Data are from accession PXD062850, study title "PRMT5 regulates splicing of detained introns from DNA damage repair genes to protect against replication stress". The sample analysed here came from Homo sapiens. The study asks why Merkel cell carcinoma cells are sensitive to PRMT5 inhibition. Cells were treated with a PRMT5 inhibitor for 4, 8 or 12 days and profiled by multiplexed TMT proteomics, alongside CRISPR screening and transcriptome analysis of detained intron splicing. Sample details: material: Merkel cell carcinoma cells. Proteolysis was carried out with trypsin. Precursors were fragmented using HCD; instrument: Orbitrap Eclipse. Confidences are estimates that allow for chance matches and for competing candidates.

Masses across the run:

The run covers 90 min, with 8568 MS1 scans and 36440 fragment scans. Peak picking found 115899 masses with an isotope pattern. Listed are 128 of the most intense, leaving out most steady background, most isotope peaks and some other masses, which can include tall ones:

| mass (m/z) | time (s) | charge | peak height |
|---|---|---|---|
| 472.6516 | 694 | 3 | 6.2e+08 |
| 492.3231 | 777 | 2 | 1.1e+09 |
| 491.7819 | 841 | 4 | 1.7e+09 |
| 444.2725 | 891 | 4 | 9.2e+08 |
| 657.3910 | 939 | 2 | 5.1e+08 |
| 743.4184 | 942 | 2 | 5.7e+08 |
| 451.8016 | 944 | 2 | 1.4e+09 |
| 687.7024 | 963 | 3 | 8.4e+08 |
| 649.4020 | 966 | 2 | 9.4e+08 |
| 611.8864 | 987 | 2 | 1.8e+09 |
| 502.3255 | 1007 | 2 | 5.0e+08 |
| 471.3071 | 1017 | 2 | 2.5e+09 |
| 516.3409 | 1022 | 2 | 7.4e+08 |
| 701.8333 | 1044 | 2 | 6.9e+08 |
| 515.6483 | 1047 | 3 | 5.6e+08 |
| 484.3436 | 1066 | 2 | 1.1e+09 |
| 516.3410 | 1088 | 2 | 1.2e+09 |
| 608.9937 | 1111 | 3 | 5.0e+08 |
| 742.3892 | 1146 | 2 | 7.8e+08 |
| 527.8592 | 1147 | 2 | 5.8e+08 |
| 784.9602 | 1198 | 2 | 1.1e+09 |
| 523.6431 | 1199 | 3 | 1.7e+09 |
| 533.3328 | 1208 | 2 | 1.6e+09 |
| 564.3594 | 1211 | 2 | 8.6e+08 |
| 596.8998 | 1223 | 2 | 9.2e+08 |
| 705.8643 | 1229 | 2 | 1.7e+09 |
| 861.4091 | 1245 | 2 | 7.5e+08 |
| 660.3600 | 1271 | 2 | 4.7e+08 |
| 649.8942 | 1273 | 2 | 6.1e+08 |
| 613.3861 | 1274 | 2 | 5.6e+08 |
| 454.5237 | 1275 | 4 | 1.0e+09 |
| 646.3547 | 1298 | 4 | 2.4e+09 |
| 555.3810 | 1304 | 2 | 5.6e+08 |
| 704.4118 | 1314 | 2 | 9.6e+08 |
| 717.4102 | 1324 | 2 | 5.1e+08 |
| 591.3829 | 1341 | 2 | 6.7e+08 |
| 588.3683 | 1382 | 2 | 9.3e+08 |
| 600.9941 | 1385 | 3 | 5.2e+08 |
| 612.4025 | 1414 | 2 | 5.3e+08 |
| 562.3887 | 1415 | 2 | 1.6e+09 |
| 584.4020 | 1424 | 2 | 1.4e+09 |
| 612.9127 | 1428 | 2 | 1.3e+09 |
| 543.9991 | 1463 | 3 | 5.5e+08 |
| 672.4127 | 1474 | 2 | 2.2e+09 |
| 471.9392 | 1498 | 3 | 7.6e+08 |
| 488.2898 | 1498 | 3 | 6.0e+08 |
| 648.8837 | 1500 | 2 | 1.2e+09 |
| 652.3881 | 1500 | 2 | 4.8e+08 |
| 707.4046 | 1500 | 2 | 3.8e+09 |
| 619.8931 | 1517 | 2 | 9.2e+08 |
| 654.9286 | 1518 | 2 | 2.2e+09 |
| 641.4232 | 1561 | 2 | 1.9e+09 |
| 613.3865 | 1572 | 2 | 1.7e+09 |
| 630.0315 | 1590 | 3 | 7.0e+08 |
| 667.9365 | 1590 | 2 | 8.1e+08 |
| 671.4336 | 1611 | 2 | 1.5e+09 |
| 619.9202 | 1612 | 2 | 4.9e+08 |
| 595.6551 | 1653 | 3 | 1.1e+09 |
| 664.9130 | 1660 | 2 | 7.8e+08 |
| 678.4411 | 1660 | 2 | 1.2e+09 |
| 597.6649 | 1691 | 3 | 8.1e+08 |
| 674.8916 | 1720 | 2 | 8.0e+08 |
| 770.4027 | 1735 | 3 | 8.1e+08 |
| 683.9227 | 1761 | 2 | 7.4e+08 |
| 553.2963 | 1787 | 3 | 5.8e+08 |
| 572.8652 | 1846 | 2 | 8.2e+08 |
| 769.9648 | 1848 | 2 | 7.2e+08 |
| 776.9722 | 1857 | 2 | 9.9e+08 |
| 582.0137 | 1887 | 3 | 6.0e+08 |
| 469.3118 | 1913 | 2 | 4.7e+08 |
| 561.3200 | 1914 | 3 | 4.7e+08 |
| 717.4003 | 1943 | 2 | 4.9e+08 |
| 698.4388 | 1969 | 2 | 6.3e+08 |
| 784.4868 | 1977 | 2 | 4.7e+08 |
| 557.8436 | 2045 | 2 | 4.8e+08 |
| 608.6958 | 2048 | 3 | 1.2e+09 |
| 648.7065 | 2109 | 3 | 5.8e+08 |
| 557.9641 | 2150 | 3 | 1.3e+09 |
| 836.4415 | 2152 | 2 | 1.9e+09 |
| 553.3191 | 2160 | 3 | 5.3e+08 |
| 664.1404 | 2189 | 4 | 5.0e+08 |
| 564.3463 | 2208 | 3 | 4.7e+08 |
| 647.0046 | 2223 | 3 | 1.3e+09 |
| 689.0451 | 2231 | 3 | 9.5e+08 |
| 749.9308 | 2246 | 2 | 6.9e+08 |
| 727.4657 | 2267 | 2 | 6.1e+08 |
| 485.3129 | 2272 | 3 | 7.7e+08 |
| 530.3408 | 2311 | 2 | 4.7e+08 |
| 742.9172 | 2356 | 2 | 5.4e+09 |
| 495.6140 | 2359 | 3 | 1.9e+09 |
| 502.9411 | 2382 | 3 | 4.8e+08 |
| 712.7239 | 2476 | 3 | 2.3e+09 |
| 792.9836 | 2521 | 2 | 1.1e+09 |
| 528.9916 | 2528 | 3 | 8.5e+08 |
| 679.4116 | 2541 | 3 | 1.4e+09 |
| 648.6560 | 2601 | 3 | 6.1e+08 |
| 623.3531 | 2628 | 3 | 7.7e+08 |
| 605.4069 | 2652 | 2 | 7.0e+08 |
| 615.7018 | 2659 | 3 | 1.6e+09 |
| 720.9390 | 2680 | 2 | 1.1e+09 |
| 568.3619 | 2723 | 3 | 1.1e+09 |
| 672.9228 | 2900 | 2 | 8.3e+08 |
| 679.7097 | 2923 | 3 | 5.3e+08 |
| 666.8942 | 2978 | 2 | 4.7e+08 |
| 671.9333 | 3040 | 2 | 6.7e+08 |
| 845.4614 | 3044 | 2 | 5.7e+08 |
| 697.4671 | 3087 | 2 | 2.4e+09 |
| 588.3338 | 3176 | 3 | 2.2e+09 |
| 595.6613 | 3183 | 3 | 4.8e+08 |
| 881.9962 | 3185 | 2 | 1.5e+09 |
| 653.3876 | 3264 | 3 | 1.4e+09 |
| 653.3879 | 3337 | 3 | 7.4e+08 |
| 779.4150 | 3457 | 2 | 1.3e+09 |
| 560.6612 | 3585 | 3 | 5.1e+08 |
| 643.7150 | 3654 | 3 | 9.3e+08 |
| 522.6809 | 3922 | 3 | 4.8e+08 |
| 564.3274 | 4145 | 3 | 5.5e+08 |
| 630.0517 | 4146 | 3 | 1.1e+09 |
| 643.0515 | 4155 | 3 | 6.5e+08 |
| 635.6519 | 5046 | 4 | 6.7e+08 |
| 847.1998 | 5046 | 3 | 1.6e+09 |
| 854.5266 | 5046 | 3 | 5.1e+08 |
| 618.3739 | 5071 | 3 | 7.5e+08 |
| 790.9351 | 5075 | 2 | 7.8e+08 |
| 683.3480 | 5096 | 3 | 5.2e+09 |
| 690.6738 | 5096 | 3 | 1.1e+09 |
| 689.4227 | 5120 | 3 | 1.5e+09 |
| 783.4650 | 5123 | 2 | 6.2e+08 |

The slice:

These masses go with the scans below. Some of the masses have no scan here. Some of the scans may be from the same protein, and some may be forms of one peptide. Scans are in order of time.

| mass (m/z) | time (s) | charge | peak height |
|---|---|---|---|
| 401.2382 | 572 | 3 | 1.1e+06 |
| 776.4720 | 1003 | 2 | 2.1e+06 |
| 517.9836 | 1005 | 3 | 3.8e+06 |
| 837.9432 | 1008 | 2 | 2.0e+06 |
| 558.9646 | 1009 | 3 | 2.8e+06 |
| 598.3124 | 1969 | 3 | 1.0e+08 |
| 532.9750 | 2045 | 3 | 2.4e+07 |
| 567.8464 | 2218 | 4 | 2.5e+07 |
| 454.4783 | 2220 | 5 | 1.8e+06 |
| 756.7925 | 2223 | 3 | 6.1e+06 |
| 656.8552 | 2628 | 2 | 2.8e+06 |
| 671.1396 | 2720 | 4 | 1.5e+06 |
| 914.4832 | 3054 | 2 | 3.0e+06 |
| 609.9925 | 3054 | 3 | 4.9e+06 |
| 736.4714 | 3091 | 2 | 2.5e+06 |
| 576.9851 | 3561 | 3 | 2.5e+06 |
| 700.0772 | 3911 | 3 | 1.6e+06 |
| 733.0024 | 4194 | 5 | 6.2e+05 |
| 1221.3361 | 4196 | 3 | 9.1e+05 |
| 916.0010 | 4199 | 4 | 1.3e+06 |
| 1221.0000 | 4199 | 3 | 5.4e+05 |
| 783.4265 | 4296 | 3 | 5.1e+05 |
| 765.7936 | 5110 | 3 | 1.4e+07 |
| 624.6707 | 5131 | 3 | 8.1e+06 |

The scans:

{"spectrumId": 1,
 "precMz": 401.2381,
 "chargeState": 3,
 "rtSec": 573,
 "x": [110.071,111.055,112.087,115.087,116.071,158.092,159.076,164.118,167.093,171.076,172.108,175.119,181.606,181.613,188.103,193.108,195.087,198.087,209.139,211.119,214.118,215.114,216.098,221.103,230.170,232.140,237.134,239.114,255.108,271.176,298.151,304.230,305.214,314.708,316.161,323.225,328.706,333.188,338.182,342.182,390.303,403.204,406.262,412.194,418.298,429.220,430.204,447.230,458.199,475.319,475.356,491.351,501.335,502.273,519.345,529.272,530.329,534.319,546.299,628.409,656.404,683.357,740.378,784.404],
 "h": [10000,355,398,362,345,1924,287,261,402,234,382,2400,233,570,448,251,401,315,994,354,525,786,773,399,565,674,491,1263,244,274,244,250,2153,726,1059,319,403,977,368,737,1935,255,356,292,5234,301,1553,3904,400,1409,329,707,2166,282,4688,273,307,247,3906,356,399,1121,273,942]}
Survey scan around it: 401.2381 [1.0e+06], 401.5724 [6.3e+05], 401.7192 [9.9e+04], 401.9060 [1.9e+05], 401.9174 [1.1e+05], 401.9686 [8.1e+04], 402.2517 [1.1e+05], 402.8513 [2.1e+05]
Fragment ions:
| m/z | ion |
|---|---|
| 175.119 | y1 |
| 232.140 | y2 |
| 333.188 | y3 |
| 447.230 | y4 |
| 546.299 | y5 |
| 683.357 | y6 |
| 342.182 | y6^2+ |
| 784.404 | y7 |
| 418.298 | b1 |
| 519.345 | b2 |
| 656.404 | b3 |
| 328.706 | b3^2+ |
| 158.092 | y1-NH3 |
| 215.114 | y2-NH3 |
| 316.161 | y3-NH3 |
| 429.220 | y4-H2O |
| 430.204 | y4-NH3 |
| 529.272 | y5-NH3 |
| 501.335 | b2-H2O |
| 390.303 | a1 |
| 491.351 | a2 |
| 628.409 | a3 |
| 159.076 | internal TG |
| 188.103 | internal NT-CO |
| 198.087 | internal NT-H2O |
| 209.139 | internal HV-CO |
| 211.119 | internal TH-CO |
| 214.118 | internal VN |
| 216.098 | internal NT |
| 221.103 | internal TH-H2O |
| 237.134 | internal HV |
| 239.114 | internal TH |
| 338.182 | internal THV |
| 110.071 | imm H |
| 112.087 | imm R-NH3 |
| 305.214 | tag ion |
Proposed sequence: (+304.21)-LTHVNTGR (high, 99%)
Source protein: Stromal cell-derived factor 2 (SDF2, Q99470)

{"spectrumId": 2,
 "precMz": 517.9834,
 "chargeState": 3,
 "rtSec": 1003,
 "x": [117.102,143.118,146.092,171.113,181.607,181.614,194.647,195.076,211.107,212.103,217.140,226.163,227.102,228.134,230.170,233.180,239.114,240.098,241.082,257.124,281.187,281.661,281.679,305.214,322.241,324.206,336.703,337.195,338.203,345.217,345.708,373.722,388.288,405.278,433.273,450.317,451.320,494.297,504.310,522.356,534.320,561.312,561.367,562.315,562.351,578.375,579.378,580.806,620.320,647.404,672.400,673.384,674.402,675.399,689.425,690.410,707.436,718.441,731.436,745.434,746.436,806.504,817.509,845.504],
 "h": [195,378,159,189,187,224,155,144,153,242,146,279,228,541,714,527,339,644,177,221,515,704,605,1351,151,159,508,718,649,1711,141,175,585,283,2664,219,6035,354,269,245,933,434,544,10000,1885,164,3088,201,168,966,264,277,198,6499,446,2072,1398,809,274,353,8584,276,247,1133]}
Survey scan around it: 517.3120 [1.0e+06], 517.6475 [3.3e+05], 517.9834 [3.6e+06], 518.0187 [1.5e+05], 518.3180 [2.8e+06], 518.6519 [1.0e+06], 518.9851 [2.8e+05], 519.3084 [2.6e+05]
Fragment ions:
| m/z | ion |
|---|---|
| 451.320 | y1 |
| 226.163 | y1^2+ |
| 579.378 | y2 |
| 707.436 | y3 |
| 806.504 | y4 |
| 433.273 | b1 |
| 562.315 | b2 |
| 675.399 | b3 |
| 746.436 | b4 |
| 845.504 | b5 |
| 561.367 | y2-H2O |
| 562.351 | y2-NH3 |
| 281.679 | y2-NH3^2+ |
| 689.425 | y3-H2O |
| 690.410 | y3-NH3 |
| 345.708 | y3-NH3^2+ |
| 405.278 | a1 |
| 534.320 | a2 |
| 647.404 | a3 |
| 718.441 | a4 |
| 817.509 | a5 |
| 143.118 | internal AV-CO |
| 171.113 | internal AV |
| 228.134 | internal VQ |
| 257.124 | internal QQ |
| 305.214 | tag ion |
Proposed sequence: (+304.21)-QELAVQQK(+304.21) (high, 99%)
Source protein: Nuclear distribution protein nudE homolog 1 (NDE1, Q9NXR1)

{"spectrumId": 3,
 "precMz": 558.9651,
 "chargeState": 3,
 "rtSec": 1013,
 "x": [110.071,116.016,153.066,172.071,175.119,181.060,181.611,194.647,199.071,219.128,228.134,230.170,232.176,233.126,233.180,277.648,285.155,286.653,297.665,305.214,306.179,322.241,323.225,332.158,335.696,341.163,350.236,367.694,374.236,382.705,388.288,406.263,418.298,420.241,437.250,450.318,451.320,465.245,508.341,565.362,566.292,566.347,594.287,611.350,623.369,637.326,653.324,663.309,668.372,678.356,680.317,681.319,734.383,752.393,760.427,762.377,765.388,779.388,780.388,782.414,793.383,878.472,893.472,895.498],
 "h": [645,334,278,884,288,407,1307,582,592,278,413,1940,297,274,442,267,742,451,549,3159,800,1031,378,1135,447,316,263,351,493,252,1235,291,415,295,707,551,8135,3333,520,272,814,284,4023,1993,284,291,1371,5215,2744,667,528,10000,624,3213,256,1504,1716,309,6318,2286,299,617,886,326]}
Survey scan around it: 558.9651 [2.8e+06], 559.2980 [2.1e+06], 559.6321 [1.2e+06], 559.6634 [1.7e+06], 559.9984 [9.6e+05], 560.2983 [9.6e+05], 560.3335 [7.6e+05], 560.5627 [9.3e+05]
Fragment ions:
| m/z | ion |
|---|---|
| 451.320 | y1 |
| 611.350 | y2 |
| 306.179 | y2^2+ |
| 668.372 | y3 |
| 782.414 | y4 |
| 895.498 | y5 |
| 465.245 | b1 |
| 594.287 | b2 |
| 681.319 | b3 |
| 780.388 | b4 |
| 893.472 | b5 |
| 297.665 | y2-NH3^2+ |
| 765.388 | y4-NH3 |
| 878.472 | y5-NH3 |
| 663.309 | b3-H2O |
| 762.377 | b4-H2O |
| 437.250 | a1 |
| 566.292 | a2 |
| 653.324 | a3 |
| 752.393 | a4 |
| 172.071 | internal NG |
| 228.134 | internal IN |
| 285.155 | internal ING |
| 305.214 | tag ion |
Proposed sequence: (+304.21)-C(+57.02)ESVINGC(+57.02)K(+304.21) (high, 99%)
Source protein: Neurogenic locus notch homolog protein 1 (NOTCH1, P46531)

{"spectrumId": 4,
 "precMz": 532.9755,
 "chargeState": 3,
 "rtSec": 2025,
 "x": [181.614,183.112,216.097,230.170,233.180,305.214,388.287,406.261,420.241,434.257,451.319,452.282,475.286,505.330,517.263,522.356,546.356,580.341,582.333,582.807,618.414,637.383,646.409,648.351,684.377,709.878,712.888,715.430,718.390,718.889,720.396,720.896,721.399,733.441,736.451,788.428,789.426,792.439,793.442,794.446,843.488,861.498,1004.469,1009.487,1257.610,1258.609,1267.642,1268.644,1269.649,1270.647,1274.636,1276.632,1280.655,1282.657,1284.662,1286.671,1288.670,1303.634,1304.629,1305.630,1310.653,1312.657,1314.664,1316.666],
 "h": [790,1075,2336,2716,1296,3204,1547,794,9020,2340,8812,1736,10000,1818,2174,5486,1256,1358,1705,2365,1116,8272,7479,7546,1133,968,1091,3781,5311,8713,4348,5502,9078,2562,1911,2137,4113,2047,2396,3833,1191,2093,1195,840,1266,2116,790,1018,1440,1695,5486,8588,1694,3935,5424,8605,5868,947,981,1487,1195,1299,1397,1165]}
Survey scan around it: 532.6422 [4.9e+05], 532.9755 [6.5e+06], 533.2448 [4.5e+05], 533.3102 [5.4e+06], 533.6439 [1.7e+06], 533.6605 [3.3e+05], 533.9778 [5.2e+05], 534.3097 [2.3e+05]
Fragment ions: no assignments
Proposed sequence: not identified

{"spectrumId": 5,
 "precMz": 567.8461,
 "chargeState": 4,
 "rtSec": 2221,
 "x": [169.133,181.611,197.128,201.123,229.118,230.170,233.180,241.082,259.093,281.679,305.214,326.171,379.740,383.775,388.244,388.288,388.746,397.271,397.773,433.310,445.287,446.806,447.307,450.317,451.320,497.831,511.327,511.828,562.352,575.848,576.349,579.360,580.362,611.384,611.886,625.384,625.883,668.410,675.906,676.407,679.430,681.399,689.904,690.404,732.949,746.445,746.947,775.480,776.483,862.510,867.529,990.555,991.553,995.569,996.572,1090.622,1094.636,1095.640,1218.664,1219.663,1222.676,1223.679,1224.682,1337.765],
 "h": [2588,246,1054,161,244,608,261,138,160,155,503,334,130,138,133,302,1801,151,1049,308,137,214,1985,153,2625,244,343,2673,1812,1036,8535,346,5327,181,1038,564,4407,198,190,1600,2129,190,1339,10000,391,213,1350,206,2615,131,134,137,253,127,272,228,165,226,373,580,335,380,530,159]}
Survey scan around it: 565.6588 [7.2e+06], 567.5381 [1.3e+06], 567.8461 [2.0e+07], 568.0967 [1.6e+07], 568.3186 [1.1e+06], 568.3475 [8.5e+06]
Fragment ions:
| m/z | ion |
|---|---|
| 451.320 | y1 |
| 580.362 | y2 |
| 679.430 | y3 |
| 776.483 | y4 |
| 388.746 | y4^2+ |
| 445.287 | y5^2+ |
| 397.773 | b2^2+ |
| 447.307 | b3^2+ |
| 511.828 | b4^2+ |
| 576.349 | b5^2+ |
| 625.883 | b6^2+ |
| 690.404 | b7^2+ |
| 746.947 | b8^2+ |
| 433.310 | y1-H2O |
| 562.352 | y2-H2O |
| 281.679 | y2-H2O^2+ |
| 379.740 | y4-H2O^2+ |
| 681.399 | b7-H2O^2+ |
| 169.133 | internal PV-CO |
| 197.128 | internal PV |
| 201.123 | internal VE-CO |
| 229.118 | internal VE |
| 241.082 | internal EE-H2O |
| 259.093 | internal EE |
| 326.171 | internal PVE |
| 305.214 | tag ion |
Proposed sequence: (+304.21)-GK(+304.21)VEEVELPVEK(+304.21) (high, 99%)
Source protein: Protein arginine N-methyltransferase 1 (PRMT1, Q99873) (or a close relative)

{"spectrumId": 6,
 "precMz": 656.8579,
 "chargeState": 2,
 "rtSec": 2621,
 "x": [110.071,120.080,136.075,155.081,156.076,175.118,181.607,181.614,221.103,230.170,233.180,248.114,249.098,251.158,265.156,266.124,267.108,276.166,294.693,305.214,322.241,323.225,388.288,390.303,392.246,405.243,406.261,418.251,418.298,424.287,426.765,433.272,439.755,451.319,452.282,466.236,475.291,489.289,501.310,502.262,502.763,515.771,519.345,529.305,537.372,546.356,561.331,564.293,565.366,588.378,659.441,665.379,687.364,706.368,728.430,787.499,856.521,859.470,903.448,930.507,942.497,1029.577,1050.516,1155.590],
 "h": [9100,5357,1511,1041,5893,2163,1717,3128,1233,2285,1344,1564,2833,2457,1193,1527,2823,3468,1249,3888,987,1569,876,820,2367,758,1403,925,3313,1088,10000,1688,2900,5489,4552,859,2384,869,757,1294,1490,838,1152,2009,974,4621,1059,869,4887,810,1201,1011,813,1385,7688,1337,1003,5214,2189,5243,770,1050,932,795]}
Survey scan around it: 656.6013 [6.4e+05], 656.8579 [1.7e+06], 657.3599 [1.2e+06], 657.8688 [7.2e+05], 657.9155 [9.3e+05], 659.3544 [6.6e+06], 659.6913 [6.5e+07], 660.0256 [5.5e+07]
Fragment ions:
| m/z | ion |
|---|---|
| 156.076 | y1 |
| 452.282 | b1 |
| 565.366 | b2 |
| 728.430 | b3 |
| 859.470 | b4 |
| 930.507 | b5 |
| 1029.577 | b6 |
| 266.124 | y2-H2O |
| 267.108 | y2-NH3 |
| 424.287 | a1 |
| 537.372 | a2 |
| 110.071 | imm H |
| 120.080 | imm F |
| 136.075 | imm Y |
| 305.214 | tag ion |
Proposed sequence: (+304.21)-FIYMAVQH (high, 99%)
Source protein: Tyrosine-protein phosphatase non-receptor type 11 (PTPN11, Q06124)

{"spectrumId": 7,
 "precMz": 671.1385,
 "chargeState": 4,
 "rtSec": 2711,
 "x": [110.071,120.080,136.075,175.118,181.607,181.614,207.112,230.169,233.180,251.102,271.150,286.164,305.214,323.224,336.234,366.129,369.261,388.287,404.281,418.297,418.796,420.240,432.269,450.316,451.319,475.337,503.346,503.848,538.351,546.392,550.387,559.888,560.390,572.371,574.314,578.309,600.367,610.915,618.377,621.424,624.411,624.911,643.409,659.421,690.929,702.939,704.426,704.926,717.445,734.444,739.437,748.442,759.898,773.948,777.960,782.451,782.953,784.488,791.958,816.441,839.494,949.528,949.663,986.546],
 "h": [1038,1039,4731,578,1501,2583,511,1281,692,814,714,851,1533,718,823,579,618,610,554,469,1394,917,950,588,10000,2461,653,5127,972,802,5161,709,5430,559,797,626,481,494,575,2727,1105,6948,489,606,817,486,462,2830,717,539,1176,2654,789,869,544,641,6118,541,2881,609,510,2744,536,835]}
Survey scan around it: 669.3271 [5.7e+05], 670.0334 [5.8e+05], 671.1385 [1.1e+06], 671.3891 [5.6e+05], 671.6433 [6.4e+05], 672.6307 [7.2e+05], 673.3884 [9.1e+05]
Fragment ions:
| m/z | ion |
|---|---|
| 451.319 | y1 |
| 550.387 | y2 |
| 621.424 | y3 |
| 784.488 | y4 |
| 986.546 | y6 |
| 369.261 | b1^2+ |
| 418.796 | b2^2+ |
| 949.663 | b3 |
| 475.337 | b3^2+ |
| 503.848 | b4^2+ |
| 560.390 | b5^2+ |
| 624.911 | b6^2+ |
| 704.926 | b7^2+ |
| 748.442 | b8^2+ |
| 791.958 | b9^2+ |
| 949.528 | b12^2+ |
| 739.437 | b8-H2O^2+ |
| 782.953 | b9-H2O^2+ |
| 839.494 | b10-H2O^2+ |
| 366.129 | internal SDY |
| 136.075 | imm Y |
| 305.214 | tag ion |
Proposed sequence: (+304.21)-K(+304.21)VIGIEC(+57.02)SSISDYAVK(+304.21) (high, 99%)
Source protein: Protein arginine N-methyltransferase 1 (PRMT1, Q99873)

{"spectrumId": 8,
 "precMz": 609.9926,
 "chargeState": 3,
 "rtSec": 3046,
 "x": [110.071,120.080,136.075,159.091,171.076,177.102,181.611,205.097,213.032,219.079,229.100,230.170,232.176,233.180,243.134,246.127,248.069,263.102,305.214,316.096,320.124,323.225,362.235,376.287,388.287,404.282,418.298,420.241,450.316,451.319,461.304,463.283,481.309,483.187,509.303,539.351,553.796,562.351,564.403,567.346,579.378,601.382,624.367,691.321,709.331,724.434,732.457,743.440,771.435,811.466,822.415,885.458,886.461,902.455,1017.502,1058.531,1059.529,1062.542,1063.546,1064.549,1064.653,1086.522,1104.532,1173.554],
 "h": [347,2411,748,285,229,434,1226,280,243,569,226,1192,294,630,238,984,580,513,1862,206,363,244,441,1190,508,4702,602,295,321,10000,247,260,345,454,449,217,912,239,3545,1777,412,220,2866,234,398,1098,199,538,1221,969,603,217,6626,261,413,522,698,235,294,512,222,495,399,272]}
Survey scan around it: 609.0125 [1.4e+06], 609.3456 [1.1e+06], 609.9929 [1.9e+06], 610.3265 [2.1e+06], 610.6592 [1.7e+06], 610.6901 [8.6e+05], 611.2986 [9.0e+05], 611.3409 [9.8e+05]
Fragment ions:
| m/z | ion |
|---|---|
| 451.319 | y1 |
| 564.403 | y2 |
| 724.434 | y3 |
| 811.466 | y4 |
| 404.282 | b1 |
| 567.346 | b2 |
| 624.367 | b3 |
| 771.435 | b4 |
| 886.461 | b5 |
| 1017.502 | b6 |
| 1104.532 | b7 |
| 1086.522 | b7-H2O |
| 376.287 | a1 |
| 539.351 | a2 |
| 743.440 | a4 |
| 177.102 | internal GF-CO |
| 205.097 | internal GF |
| 219.079 | internal MS |
| 248.069 | internal SC(+57.02) |
| 263.102 | internal FD |
| 320.124 | internal GFD |
| 483.187 | internal YGFD |
| 120.080 | imm F |
| 136.075 | imm Y |
| 305.214 | tag ion |
Proposed sequence: (+304.21)-VYGFDMSC(+57.02)IK(+304.21) (high, 99%)
Source protein: Protein arginine N-methyltransferase 1 (PRMT1, Q99873)

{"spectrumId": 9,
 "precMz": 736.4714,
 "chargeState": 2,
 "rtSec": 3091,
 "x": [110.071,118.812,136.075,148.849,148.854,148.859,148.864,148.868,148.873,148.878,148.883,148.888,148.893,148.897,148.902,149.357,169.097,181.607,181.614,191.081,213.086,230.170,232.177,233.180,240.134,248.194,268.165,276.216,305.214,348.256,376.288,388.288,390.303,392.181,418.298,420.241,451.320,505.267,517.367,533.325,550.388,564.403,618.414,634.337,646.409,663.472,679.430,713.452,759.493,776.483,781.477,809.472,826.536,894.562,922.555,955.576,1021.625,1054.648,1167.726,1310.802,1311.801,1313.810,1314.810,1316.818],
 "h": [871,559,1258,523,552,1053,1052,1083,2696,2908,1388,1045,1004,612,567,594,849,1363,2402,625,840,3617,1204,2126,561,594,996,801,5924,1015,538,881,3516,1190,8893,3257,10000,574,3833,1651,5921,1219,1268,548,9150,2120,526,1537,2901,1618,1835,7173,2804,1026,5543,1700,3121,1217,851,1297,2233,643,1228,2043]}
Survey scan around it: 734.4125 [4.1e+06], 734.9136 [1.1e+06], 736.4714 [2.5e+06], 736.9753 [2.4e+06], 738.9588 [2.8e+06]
Fragment ions:
| m/z | ion |
|---|---|
| 451.320 | y1 |
| 550.388 | y2 |
| 663.472 | y3 |
| 826.536 | y4 |
| 955.576 | y5 |
| 1054.648 | y6 |
| 418.298 | b1 |
| 517.367 | b2 |
| 646.409 | b3 |
| 809.472 | b4 |
| 922.555 | b5 |
| 1021.625 | b6 |
| 390.303 | a1 |
| 618.414 | a3 |
| 781.477 | a4 |
| 894.562 | a5 |
| 392.181 | internal VEY |
| 505.267 | internal VEYI |
| 136.075 | imm Y |
| 305.214 | tag ion |
Proposed sequence: (+304.21)-LVEYIVK(+304.21) (high, 99%)
Source protein: PWWP domain-containing DNA repair factor 3A (PWWP3A, Q2TAK8)

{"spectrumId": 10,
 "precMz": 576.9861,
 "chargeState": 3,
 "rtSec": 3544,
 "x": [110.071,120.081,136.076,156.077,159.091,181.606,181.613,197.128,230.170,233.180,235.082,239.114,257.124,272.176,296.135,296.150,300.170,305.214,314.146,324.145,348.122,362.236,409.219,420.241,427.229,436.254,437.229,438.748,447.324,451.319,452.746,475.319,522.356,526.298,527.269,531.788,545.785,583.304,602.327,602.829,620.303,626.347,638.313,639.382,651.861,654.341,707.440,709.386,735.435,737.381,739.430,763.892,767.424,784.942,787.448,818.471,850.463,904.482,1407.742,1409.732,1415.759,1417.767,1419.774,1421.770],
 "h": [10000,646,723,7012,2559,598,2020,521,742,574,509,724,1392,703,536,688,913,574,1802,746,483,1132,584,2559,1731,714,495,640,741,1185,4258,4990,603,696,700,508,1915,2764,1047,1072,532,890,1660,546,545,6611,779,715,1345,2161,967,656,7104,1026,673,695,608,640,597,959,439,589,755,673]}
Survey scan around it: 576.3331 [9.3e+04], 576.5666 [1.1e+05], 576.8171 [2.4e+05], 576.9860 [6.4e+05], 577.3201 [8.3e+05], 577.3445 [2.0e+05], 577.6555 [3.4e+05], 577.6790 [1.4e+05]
Fragment ions:
| m/z | ion |
|---|---|
| 156.077 | y1 |
| 257.124 | y2 |
| 314.146 | y3 |
| 427.229 | y4 |
| 526.298 | y5 |
| 639.382 | y6 |
| 420.241 | b1 |
| 583.304 | b2 |
| 654.341 | b3 |
| 767.424 | b4 |
| 904.482 | b5 |
| 452.746 | b5^2+ |
| 545.785 | b6^2+ |
| 602.327 | b7^2+ |
| 651.861 | b8^2+ |
| 239.114 | y2-H2O |
| 296.135 | y3-H2O |
| 409.219 | y4-H2O |
| 626.347 | a3 |
| 739.430 | a4 |
| 272.176 | internal WL-CO |
| 296.150 | internal HW-CO |
| 300.170 | internal WL |
| 324.145 | internal HW |
| 437.229 | internal LHW |
| 110.071 | imm H |
| 136.076 | imm Y |
| 159.091 | imm W |
| 305.214 | tag ion |
| 602.829 | b7^2+ iso1 |
Proposed sequence: (+304.21)-DYALHWLVLGTH (high, 99%)
Source protein: Histone-binding protein RBBP7 (RBBP7, Q16576)

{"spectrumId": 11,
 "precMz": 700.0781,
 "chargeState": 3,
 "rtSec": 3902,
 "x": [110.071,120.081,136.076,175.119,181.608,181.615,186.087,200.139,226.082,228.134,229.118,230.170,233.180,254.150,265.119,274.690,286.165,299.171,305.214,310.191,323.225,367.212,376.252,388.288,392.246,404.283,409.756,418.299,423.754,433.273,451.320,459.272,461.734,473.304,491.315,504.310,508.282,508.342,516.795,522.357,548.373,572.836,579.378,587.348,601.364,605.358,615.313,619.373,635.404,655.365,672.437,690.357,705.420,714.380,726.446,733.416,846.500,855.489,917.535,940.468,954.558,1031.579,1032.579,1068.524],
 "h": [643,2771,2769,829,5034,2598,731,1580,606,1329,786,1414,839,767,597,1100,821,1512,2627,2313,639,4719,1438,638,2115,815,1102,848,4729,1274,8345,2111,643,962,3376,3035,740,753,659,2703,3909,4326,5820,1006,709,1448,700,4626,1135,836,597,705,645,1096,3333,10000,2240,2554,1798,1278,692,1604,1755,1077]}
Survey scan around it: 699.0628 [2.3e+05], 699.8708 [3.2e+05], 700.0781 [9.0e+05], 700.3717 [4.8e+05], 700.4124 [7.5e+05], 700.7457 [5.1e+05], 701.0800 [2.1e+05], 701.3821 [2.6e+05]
Fragment ions:
| m/z | ion |
|---|---|
| 451.320 | y1 |
| 522.357 | y2 |
| 579.378 | y3 |
| 726.446 | y4 |
| 855.489 | y5 |
| 954.558 | y6 |
| 392.246 | b1 |
| 491.315 | b2 |
| 619.373 | b3 |
| 733.416 | b4 |
| 846.500 | b5 |
| 917.535 | b6 |
| 1031.579 | b7 |
| 473.304 | b2-H2O |
| 601.364 | b3-H2O |
| 705.420 | a4 |
| 186.087 | internal AN |
| 200.139 | internal VQ-CO |
| 228.134 | internal VQ |
| 229.118 | internal VE |
| 299.171 | internal NLA |
| 120.081 | imm F |
| 305.214 | tag ion |
| 1032.579 | b7 iso1 |
Proposed sequence: (+304.21)-SVQNLANLVEFGAK(+304.21) (high, 99%)
Source protein: Ras GTPase-activating protein 1 (RASA1, P20936)

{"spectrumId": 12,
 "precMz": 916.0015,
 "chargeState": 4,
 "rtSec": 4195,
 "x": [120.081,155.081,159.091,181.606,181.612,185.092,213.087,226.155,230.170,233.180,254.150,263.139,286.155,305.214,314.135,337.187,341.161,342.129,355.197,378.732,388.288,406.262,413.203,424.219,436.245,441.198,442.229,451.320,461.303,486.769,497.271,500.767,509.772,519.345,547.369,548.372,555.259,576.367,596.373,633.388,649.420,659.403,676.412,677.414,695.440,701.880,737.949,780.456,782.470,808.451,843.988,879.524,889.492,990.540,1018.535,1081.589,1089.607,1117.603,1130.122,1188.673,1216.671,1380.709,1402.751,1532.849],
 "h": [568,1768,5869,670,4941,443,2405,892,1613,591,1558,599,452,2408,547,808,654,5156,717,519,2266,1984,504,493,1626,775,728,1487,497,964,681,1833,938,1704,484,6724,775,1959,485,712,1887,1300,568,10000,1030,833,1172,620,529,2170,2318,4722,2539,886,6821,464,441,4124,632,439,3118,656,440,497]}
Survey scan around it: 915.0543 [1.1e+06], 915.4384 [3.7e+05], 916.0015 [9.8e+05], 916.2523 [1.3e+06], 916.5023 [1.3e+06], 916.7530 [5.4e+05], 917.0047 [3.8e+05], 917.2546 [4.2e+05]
Fragment ions:
| m/z | ion |
|---|---|
| 451.320 | y1 |
| 548.372 | y2 |
| 695.440 | y3 |
| 782.470 | y4 |
| 879.524 | y5 |
| 737.949 | y7^2+ |
| 843.988 | y9^2+ |
| 1081.589 | y14^2+ |
| 1130.122 | y15^2+ |
| 406.262 | b1 |
| 519.345 | b2 |
| 576.367 | b3 |
| 677.414 | b4 |
| 889.492 | b6 |
| 1018.535 | b7 |
| 1117.603 | b8 |
| 1216.671 | b9 |
| 1402.751 | b10 |
| 659.403 | b4-H2O |
| 649.420 | a4 |
| 990.540 | a7 |
| 1089.607 | a8 |
| 1188.673 | a9 |
| 155.081 | internal PG |
| 185.092 | internal PS |
| 213.087 | internal PD |
| 254.150 | internal PGV |
| 286.155 | internal VW |
| 314.135 | internal TPD |
| 341.161 | internal WPG |
| 342.129 | internal PDE |
| 355.197 | internal PGVT |
| 441.198 | internal PDEV |
| 442.229 | internal PGVTS |
| 596.373 | internal YK(+304.21) |
| 780.456 | internal YK(+304.21)PS |
| 808.451 | internal PDYK(+304.21) |
| 120.081 | imm F |
| 159.091 | imm W |
| 305.214 | tag ion |
Proposed sequence: (+304.21)-TLGTPDEVVWPGVTSMPDYK(+304.21)PSFPK(+304.21) (high, 99%)
Source protein: Cyclin-dependent kinase 2 (CDK2, P24941)

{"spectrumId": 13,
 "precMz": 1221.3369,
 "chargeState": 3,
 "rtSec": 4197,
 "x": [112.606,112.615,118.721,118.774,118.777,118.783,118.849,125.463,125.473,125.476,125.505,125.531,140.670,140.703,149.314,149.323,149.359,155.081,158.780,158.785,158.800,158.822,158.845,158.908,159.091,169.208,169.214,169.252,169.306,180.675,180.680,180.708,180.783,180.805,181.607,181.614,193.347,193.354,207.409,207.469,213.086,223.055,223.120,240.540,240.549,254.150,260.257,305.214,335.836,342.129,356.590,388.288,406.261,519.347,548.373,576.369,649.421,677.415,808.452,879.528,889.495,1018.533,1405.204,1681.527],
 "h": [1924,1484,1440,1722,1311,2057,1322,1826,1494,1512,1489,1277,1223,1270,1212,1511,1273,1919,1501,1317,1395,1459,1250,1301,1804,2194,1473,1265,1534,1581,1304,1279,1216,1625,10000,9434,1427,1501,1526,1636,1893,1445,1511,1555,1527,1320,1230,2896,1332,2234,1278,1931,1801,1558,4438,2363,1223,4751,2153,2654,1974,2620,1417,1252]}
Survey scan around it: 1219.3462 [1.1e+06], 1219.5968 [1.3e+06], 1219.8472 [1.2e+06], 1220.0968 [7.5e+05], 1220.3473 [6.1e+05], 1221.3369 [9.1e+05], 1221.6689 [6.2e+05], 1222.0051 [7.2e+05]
Fragment ions:
| m/z | ion |
|---|---|
| 548.373 | y2 |
| 879.528 | y5 |
| 406.261 | b1 |
| 519.347 | b2 |
| 576.369 | b3 |
| 677.415 | b4 |
| 889.495 | b6 |
| 1018.533 | b7 |
| 649.421 | a4 |
| 159.091 | imm W |
| 305.214 | tag ion |
Proposed sequence: (+304.21)-TLGTPDEVVWPGVTSMPDYK(+304.21)PSFPK(+304.21) selected as M+1 (fairly high, 90%)
Source protein: Cyclin-dependent kinase 2 (CDK2, P24941)

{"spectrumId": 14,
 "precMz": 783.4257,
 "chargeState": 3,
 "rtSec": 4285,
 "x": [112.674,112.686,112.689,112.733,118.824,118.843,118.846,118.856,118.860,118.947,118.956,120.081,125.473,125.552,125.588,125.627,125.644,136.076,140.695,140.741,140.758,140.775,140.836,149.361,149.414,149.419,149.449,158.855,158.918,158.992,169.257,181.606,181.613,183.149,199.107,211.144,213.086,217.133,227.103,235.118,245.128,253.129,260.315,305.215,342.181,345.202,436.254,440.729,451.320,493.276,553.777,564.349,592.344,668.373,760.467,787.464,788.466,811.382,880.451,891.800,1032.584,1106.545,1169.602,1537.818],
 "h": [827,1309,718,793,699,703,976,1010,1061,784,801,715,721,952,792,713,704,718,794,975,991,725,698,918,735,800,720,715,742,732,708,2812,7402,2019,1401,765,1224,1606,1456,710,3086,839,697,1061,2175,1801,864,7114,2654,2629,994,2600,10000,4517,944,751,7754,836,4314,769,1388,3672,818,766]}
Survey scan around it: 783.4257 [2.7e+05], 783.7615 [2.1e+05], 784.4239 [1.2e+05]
Fragment ions:
| m/z | ion |
|---|---|
| 451.320 | y1 |
| 668.373 | y3 |
| 880.451 | y5 |
| 440.729 | y5^2+ |
| 1106.545 | y7 |
| 553.777 | y7^2+ |
| 436.254 | b1 |
| 493.276 | b2 |
| 592.344 | b3 |
| 788.466 | b5 |
| 1032.584 | b7 |
| 564.349 | a3 |
| 760.467 | a5 |
| 183.149 | internal PI-CO |
| 199.107 | internal PE-CO |
| 211.144 | internal PI |
| 213.086 | internal PD |
| 217.133 | internal PF-CO |
| 227.103 | internal PE |
| 245.128 | internal PF |
| 342.181 | internal PFP |
| 120.081 | imm F |
| 305.215 | tag ion |
Proposed sequence: (+304.21)-MGVPVPFPIPEPDGC(+57.02)K(+304.21) (high, 99%)
Source protein: NPC intracellular cholesterol transporter 2 (NPC2, P61916)

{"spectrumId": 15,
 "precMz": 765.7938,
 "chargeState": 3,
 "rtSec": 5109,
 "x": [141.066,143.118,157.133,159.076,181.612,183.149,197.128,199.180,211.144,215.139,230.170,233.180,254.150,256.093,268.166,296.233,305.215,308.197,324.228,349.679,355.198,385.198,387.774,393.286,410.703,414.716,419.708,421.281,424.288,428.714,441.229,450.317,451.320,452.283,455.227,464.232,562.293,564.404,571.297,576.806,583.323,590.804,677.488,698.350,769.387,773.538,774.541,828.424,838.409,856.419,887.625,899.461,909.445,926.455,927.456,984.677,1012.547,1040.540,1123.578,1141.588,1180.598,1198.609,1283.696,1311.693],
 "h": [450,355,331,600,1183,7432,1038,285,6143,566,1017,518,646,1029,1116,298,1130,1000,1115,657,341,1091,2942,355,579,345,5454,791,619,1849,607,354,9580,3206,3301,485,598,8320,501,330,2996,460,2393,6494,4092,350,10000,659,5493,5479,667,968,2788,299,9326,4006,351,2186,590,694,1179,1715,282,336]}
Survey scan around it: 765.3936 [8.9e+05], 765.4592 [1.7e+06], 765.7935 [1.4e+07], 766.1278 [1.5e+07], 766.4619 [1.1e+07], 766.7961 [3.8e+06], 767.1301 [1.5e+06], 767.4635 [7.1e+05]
Fragment ions:
| m/z | ion |
|---|---|
| 451.320 | y1 |
| 564.404 | y2 |
| 677.488 | y3 |
| 774.541 | y4 |
| 387.774 | y4^2+ |
| 887.625 | y5 |
| 984.677 | y6 |
| 452.283 | b1 |
| 583.323 | b2 |
| 698.350 | b3 |
| 769.387 | b4 |
| 856.419 | b5 |
| 927.456 | b6 |
| 1040.540 | b7 |
| 1141.588 | b8 |
| 1198.609 | b9 |
| 1311.693 | b10 |
| 838.409 | b5-H2O |
| 909.445 | b6-H2O |
| 1123.578 | b8-H2O |
| 1180.598 | b9-H2O |
| 424.288 | a1 |
| 828.424 | a5 |
| 899.461 | a6 |
| 1012.547 | a7 |
| 1283.696 | a10 |
| 141.066 | internal AS-H2O |
| 159.076 | internal AS |
| 183.149 | internal IP-CO |
| 197.128 | internal LT-H2O |
| 211.144 | internal IP |
| 215.139 | internal LT |
| 268.166 | internal GIP |
| 308.197 | internal PLP |
| 324.228 | internal IPL |
| 421.281 | internal IPLP |
| 305.215 | tag ion |
Proposed sequence: (+304.21)-FMDASALTGIPLPLIK(+304.21) (high, 99%)
Source protein: Cyclin-dependent kinase 2 (CDK2, P24941)

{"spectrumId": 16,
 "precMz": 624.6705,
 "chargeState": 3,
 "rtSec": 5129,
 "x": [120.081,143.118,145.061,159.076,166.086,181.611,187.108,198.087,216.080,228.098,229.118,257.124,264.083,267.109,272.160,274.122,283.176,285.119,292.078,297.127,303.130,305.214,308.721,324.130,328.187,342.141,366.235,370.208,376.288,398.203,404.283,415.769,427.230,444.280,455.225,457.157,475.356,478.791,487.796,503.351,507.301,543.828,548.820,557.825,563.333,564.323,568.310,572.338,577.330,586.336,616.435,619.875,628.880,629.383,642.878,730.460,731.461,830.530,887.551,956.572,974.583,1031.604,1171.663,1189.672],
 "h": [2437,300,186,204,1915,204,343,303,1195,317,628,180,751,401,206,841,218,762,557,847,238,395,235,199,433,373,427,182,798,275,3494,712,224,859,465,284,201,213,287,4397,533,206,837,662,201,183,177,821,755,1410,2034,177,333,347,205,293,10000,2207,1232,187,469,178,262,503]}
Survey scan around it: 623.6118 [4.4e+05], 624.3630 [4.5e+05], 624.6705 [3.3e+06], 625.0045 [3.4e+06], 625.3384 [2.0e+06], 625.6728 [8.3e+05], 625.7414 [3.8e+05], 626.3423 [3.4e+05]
Fragment ions:
| m/z | ion |
|---|---|
| 166.086 | y1 |
| 297.127 | y2 |
| 457.157 | y3 |
| 404.283 | b1 |
| 503.351 | b2 |
| 616.435 | b3 |
| 731.461 | b4 |
| 830.530 | b5 |
| 887.551 | b6 |
| 974.583 | b7 |
| 1031.604 | b8 |
| 1189.672 | b10 |
| 956.572 | b7-H2O |
| 1171.663 | b10-H2O |
| 376.288 | a1 |
| 475.356 | a2 |
| 145.061 | internal GS |
| 159.076 | internal GT |
| 229.118 | internal LD |
| 264.083 | internal C(+57.02)M-CO |
| 272.160 | internal TGI |
| 274.122 | internal LC(+57.02) |
| 292.078 | internal C(+57.02)M |
| 303.130 | internal GSGT |
| 328.187 | internal VLD |
| 120.081 | imm F |
| 305.214 | tag ion |
Proposed sequence: (+304.21)-VVLDVGSGTGILC(+57.02)MF (high, 99%)
Source protein: Protein arginine N-methyltransferase 1 (PRMT1, Q99873)

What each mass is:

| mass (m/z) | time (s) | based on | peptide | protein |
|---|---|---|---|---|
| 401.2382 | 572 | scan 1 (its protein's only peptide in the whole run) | (+304.21)-LTHVNTGR | SDF2 (rests on one peptide) |
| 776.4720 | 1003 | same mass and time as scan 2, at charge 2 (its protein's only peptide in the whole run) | (+304.21)-QELAVQQK(+304.21) | NDE1 (rests on one peptide) |
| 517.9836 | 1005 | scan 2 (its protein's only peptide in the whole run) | (+304.21)-QELAVQQK(+304.21) | NDE1 (rests on one peptide) |
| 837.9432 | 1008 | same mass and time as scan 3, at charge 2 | (+304.21)-C(+57.02)ESVINGC(+57.02)K(+304.21) | NOTCH1 |
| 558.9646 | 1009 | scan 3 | (+304.21)-C(+57.02)ESVINGC(+57.02)K(+304.21) | NOTCH1 |
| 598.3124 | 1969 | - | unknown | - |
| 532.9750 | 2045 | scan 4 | unknown | - |
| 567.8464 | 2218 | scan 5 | (+304.21)-GK(+304.21)VEEVELPVEK(+304.21) | PRMT1 (or a close relative) |
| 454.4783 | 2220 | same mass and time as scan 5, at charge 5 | (+304.21)-GK(+304.21)VEEVELPVEK(+304.21) | PRMT1 (or a close relative) |
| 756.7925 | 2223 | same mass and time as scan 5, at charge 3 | (+304.21)-GK(+304.21)VEEVELPVEK(+304.21) | PRMT1 (or a close relative) |
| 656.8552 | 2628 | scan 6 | (+304.21)-FIYMAVQH | PTPN11 |
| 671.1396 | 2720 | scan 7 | (+304.21)-K(+304.21)VIGIEC(+57.02)SSISDYAVK(+304.21) | PRMT1 |
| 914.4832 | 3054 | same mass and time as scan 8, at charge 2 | (+304.21)-VYGFDMSC(+57.02)IK(+304.21) | PRMT1 |
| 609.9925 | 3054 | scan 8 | (+304.21)-VYGFDMSC(+57.02)IK(+304.21) | PRMT1 |
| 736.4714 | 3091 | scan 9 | (+304.21)-LVEYIVK(+304.21) | PWWP3A |
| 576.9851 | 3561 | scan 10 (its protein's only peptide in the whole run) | (+304.21)-DYALHWLVLGTH | RBBP7 (rests on one peptide) |
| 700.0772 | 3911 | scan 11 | (+304.21)-SVQNLANLVEFGAK(+304.21) | RASA1 |
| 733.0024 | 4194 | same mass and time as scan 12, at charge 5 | (+304.21)-TLGTPDEVVWPGVTSMPDYK(+304.21)PSFPK(+304.21) | CDK2 |
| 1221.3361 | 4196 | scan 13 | (+304.21)-TLGTPDEVVWPGVTSMPDYK(+304.21)PSFPK(+304.21) selected as M+1 | CDK2 |
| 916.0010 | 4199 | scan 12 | (+304.21)-TLGTPDEVVWPGVTSMPDYK(+304.21)PSFPK(+304.21) | CDK2 |
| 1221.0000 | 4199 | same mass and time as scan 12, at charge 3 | (+304.21)-TLGTPDEVVWPGVTSMPDYK(+304.21)PSFPK(+304.21) | CDK2 |
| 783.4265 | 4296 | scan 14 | (+304.21)-MGVPVPFPIPEPDGC(+57.02)K(+304.21) | NPC2 |
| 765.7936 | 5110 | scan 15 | (+304.21)-FMDASALTGIPLPLIK(+304.21) | CDK2 |
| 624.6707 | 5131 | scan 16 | (+304.21)-VVLDVGSGTGILC(+57.02)MF | PRMT1 |

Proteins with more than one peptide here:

- Scans 5, 7, 8 and 16: 4 peptides of Protein arginine N-methyltransferase 1 (PRMT1, Q99873). These scans cover residues 91-105, 113-128, 144-155 and 219-228 of its 371 residues. 1 of the peptides could also come from a close relative.
- Scans 12, 13 and 15: 2 peptides of Cyclin-dependent kinase 2 (CDK2, P24941). These scans cover residues 90-105 and 218-242 of its 298 residues.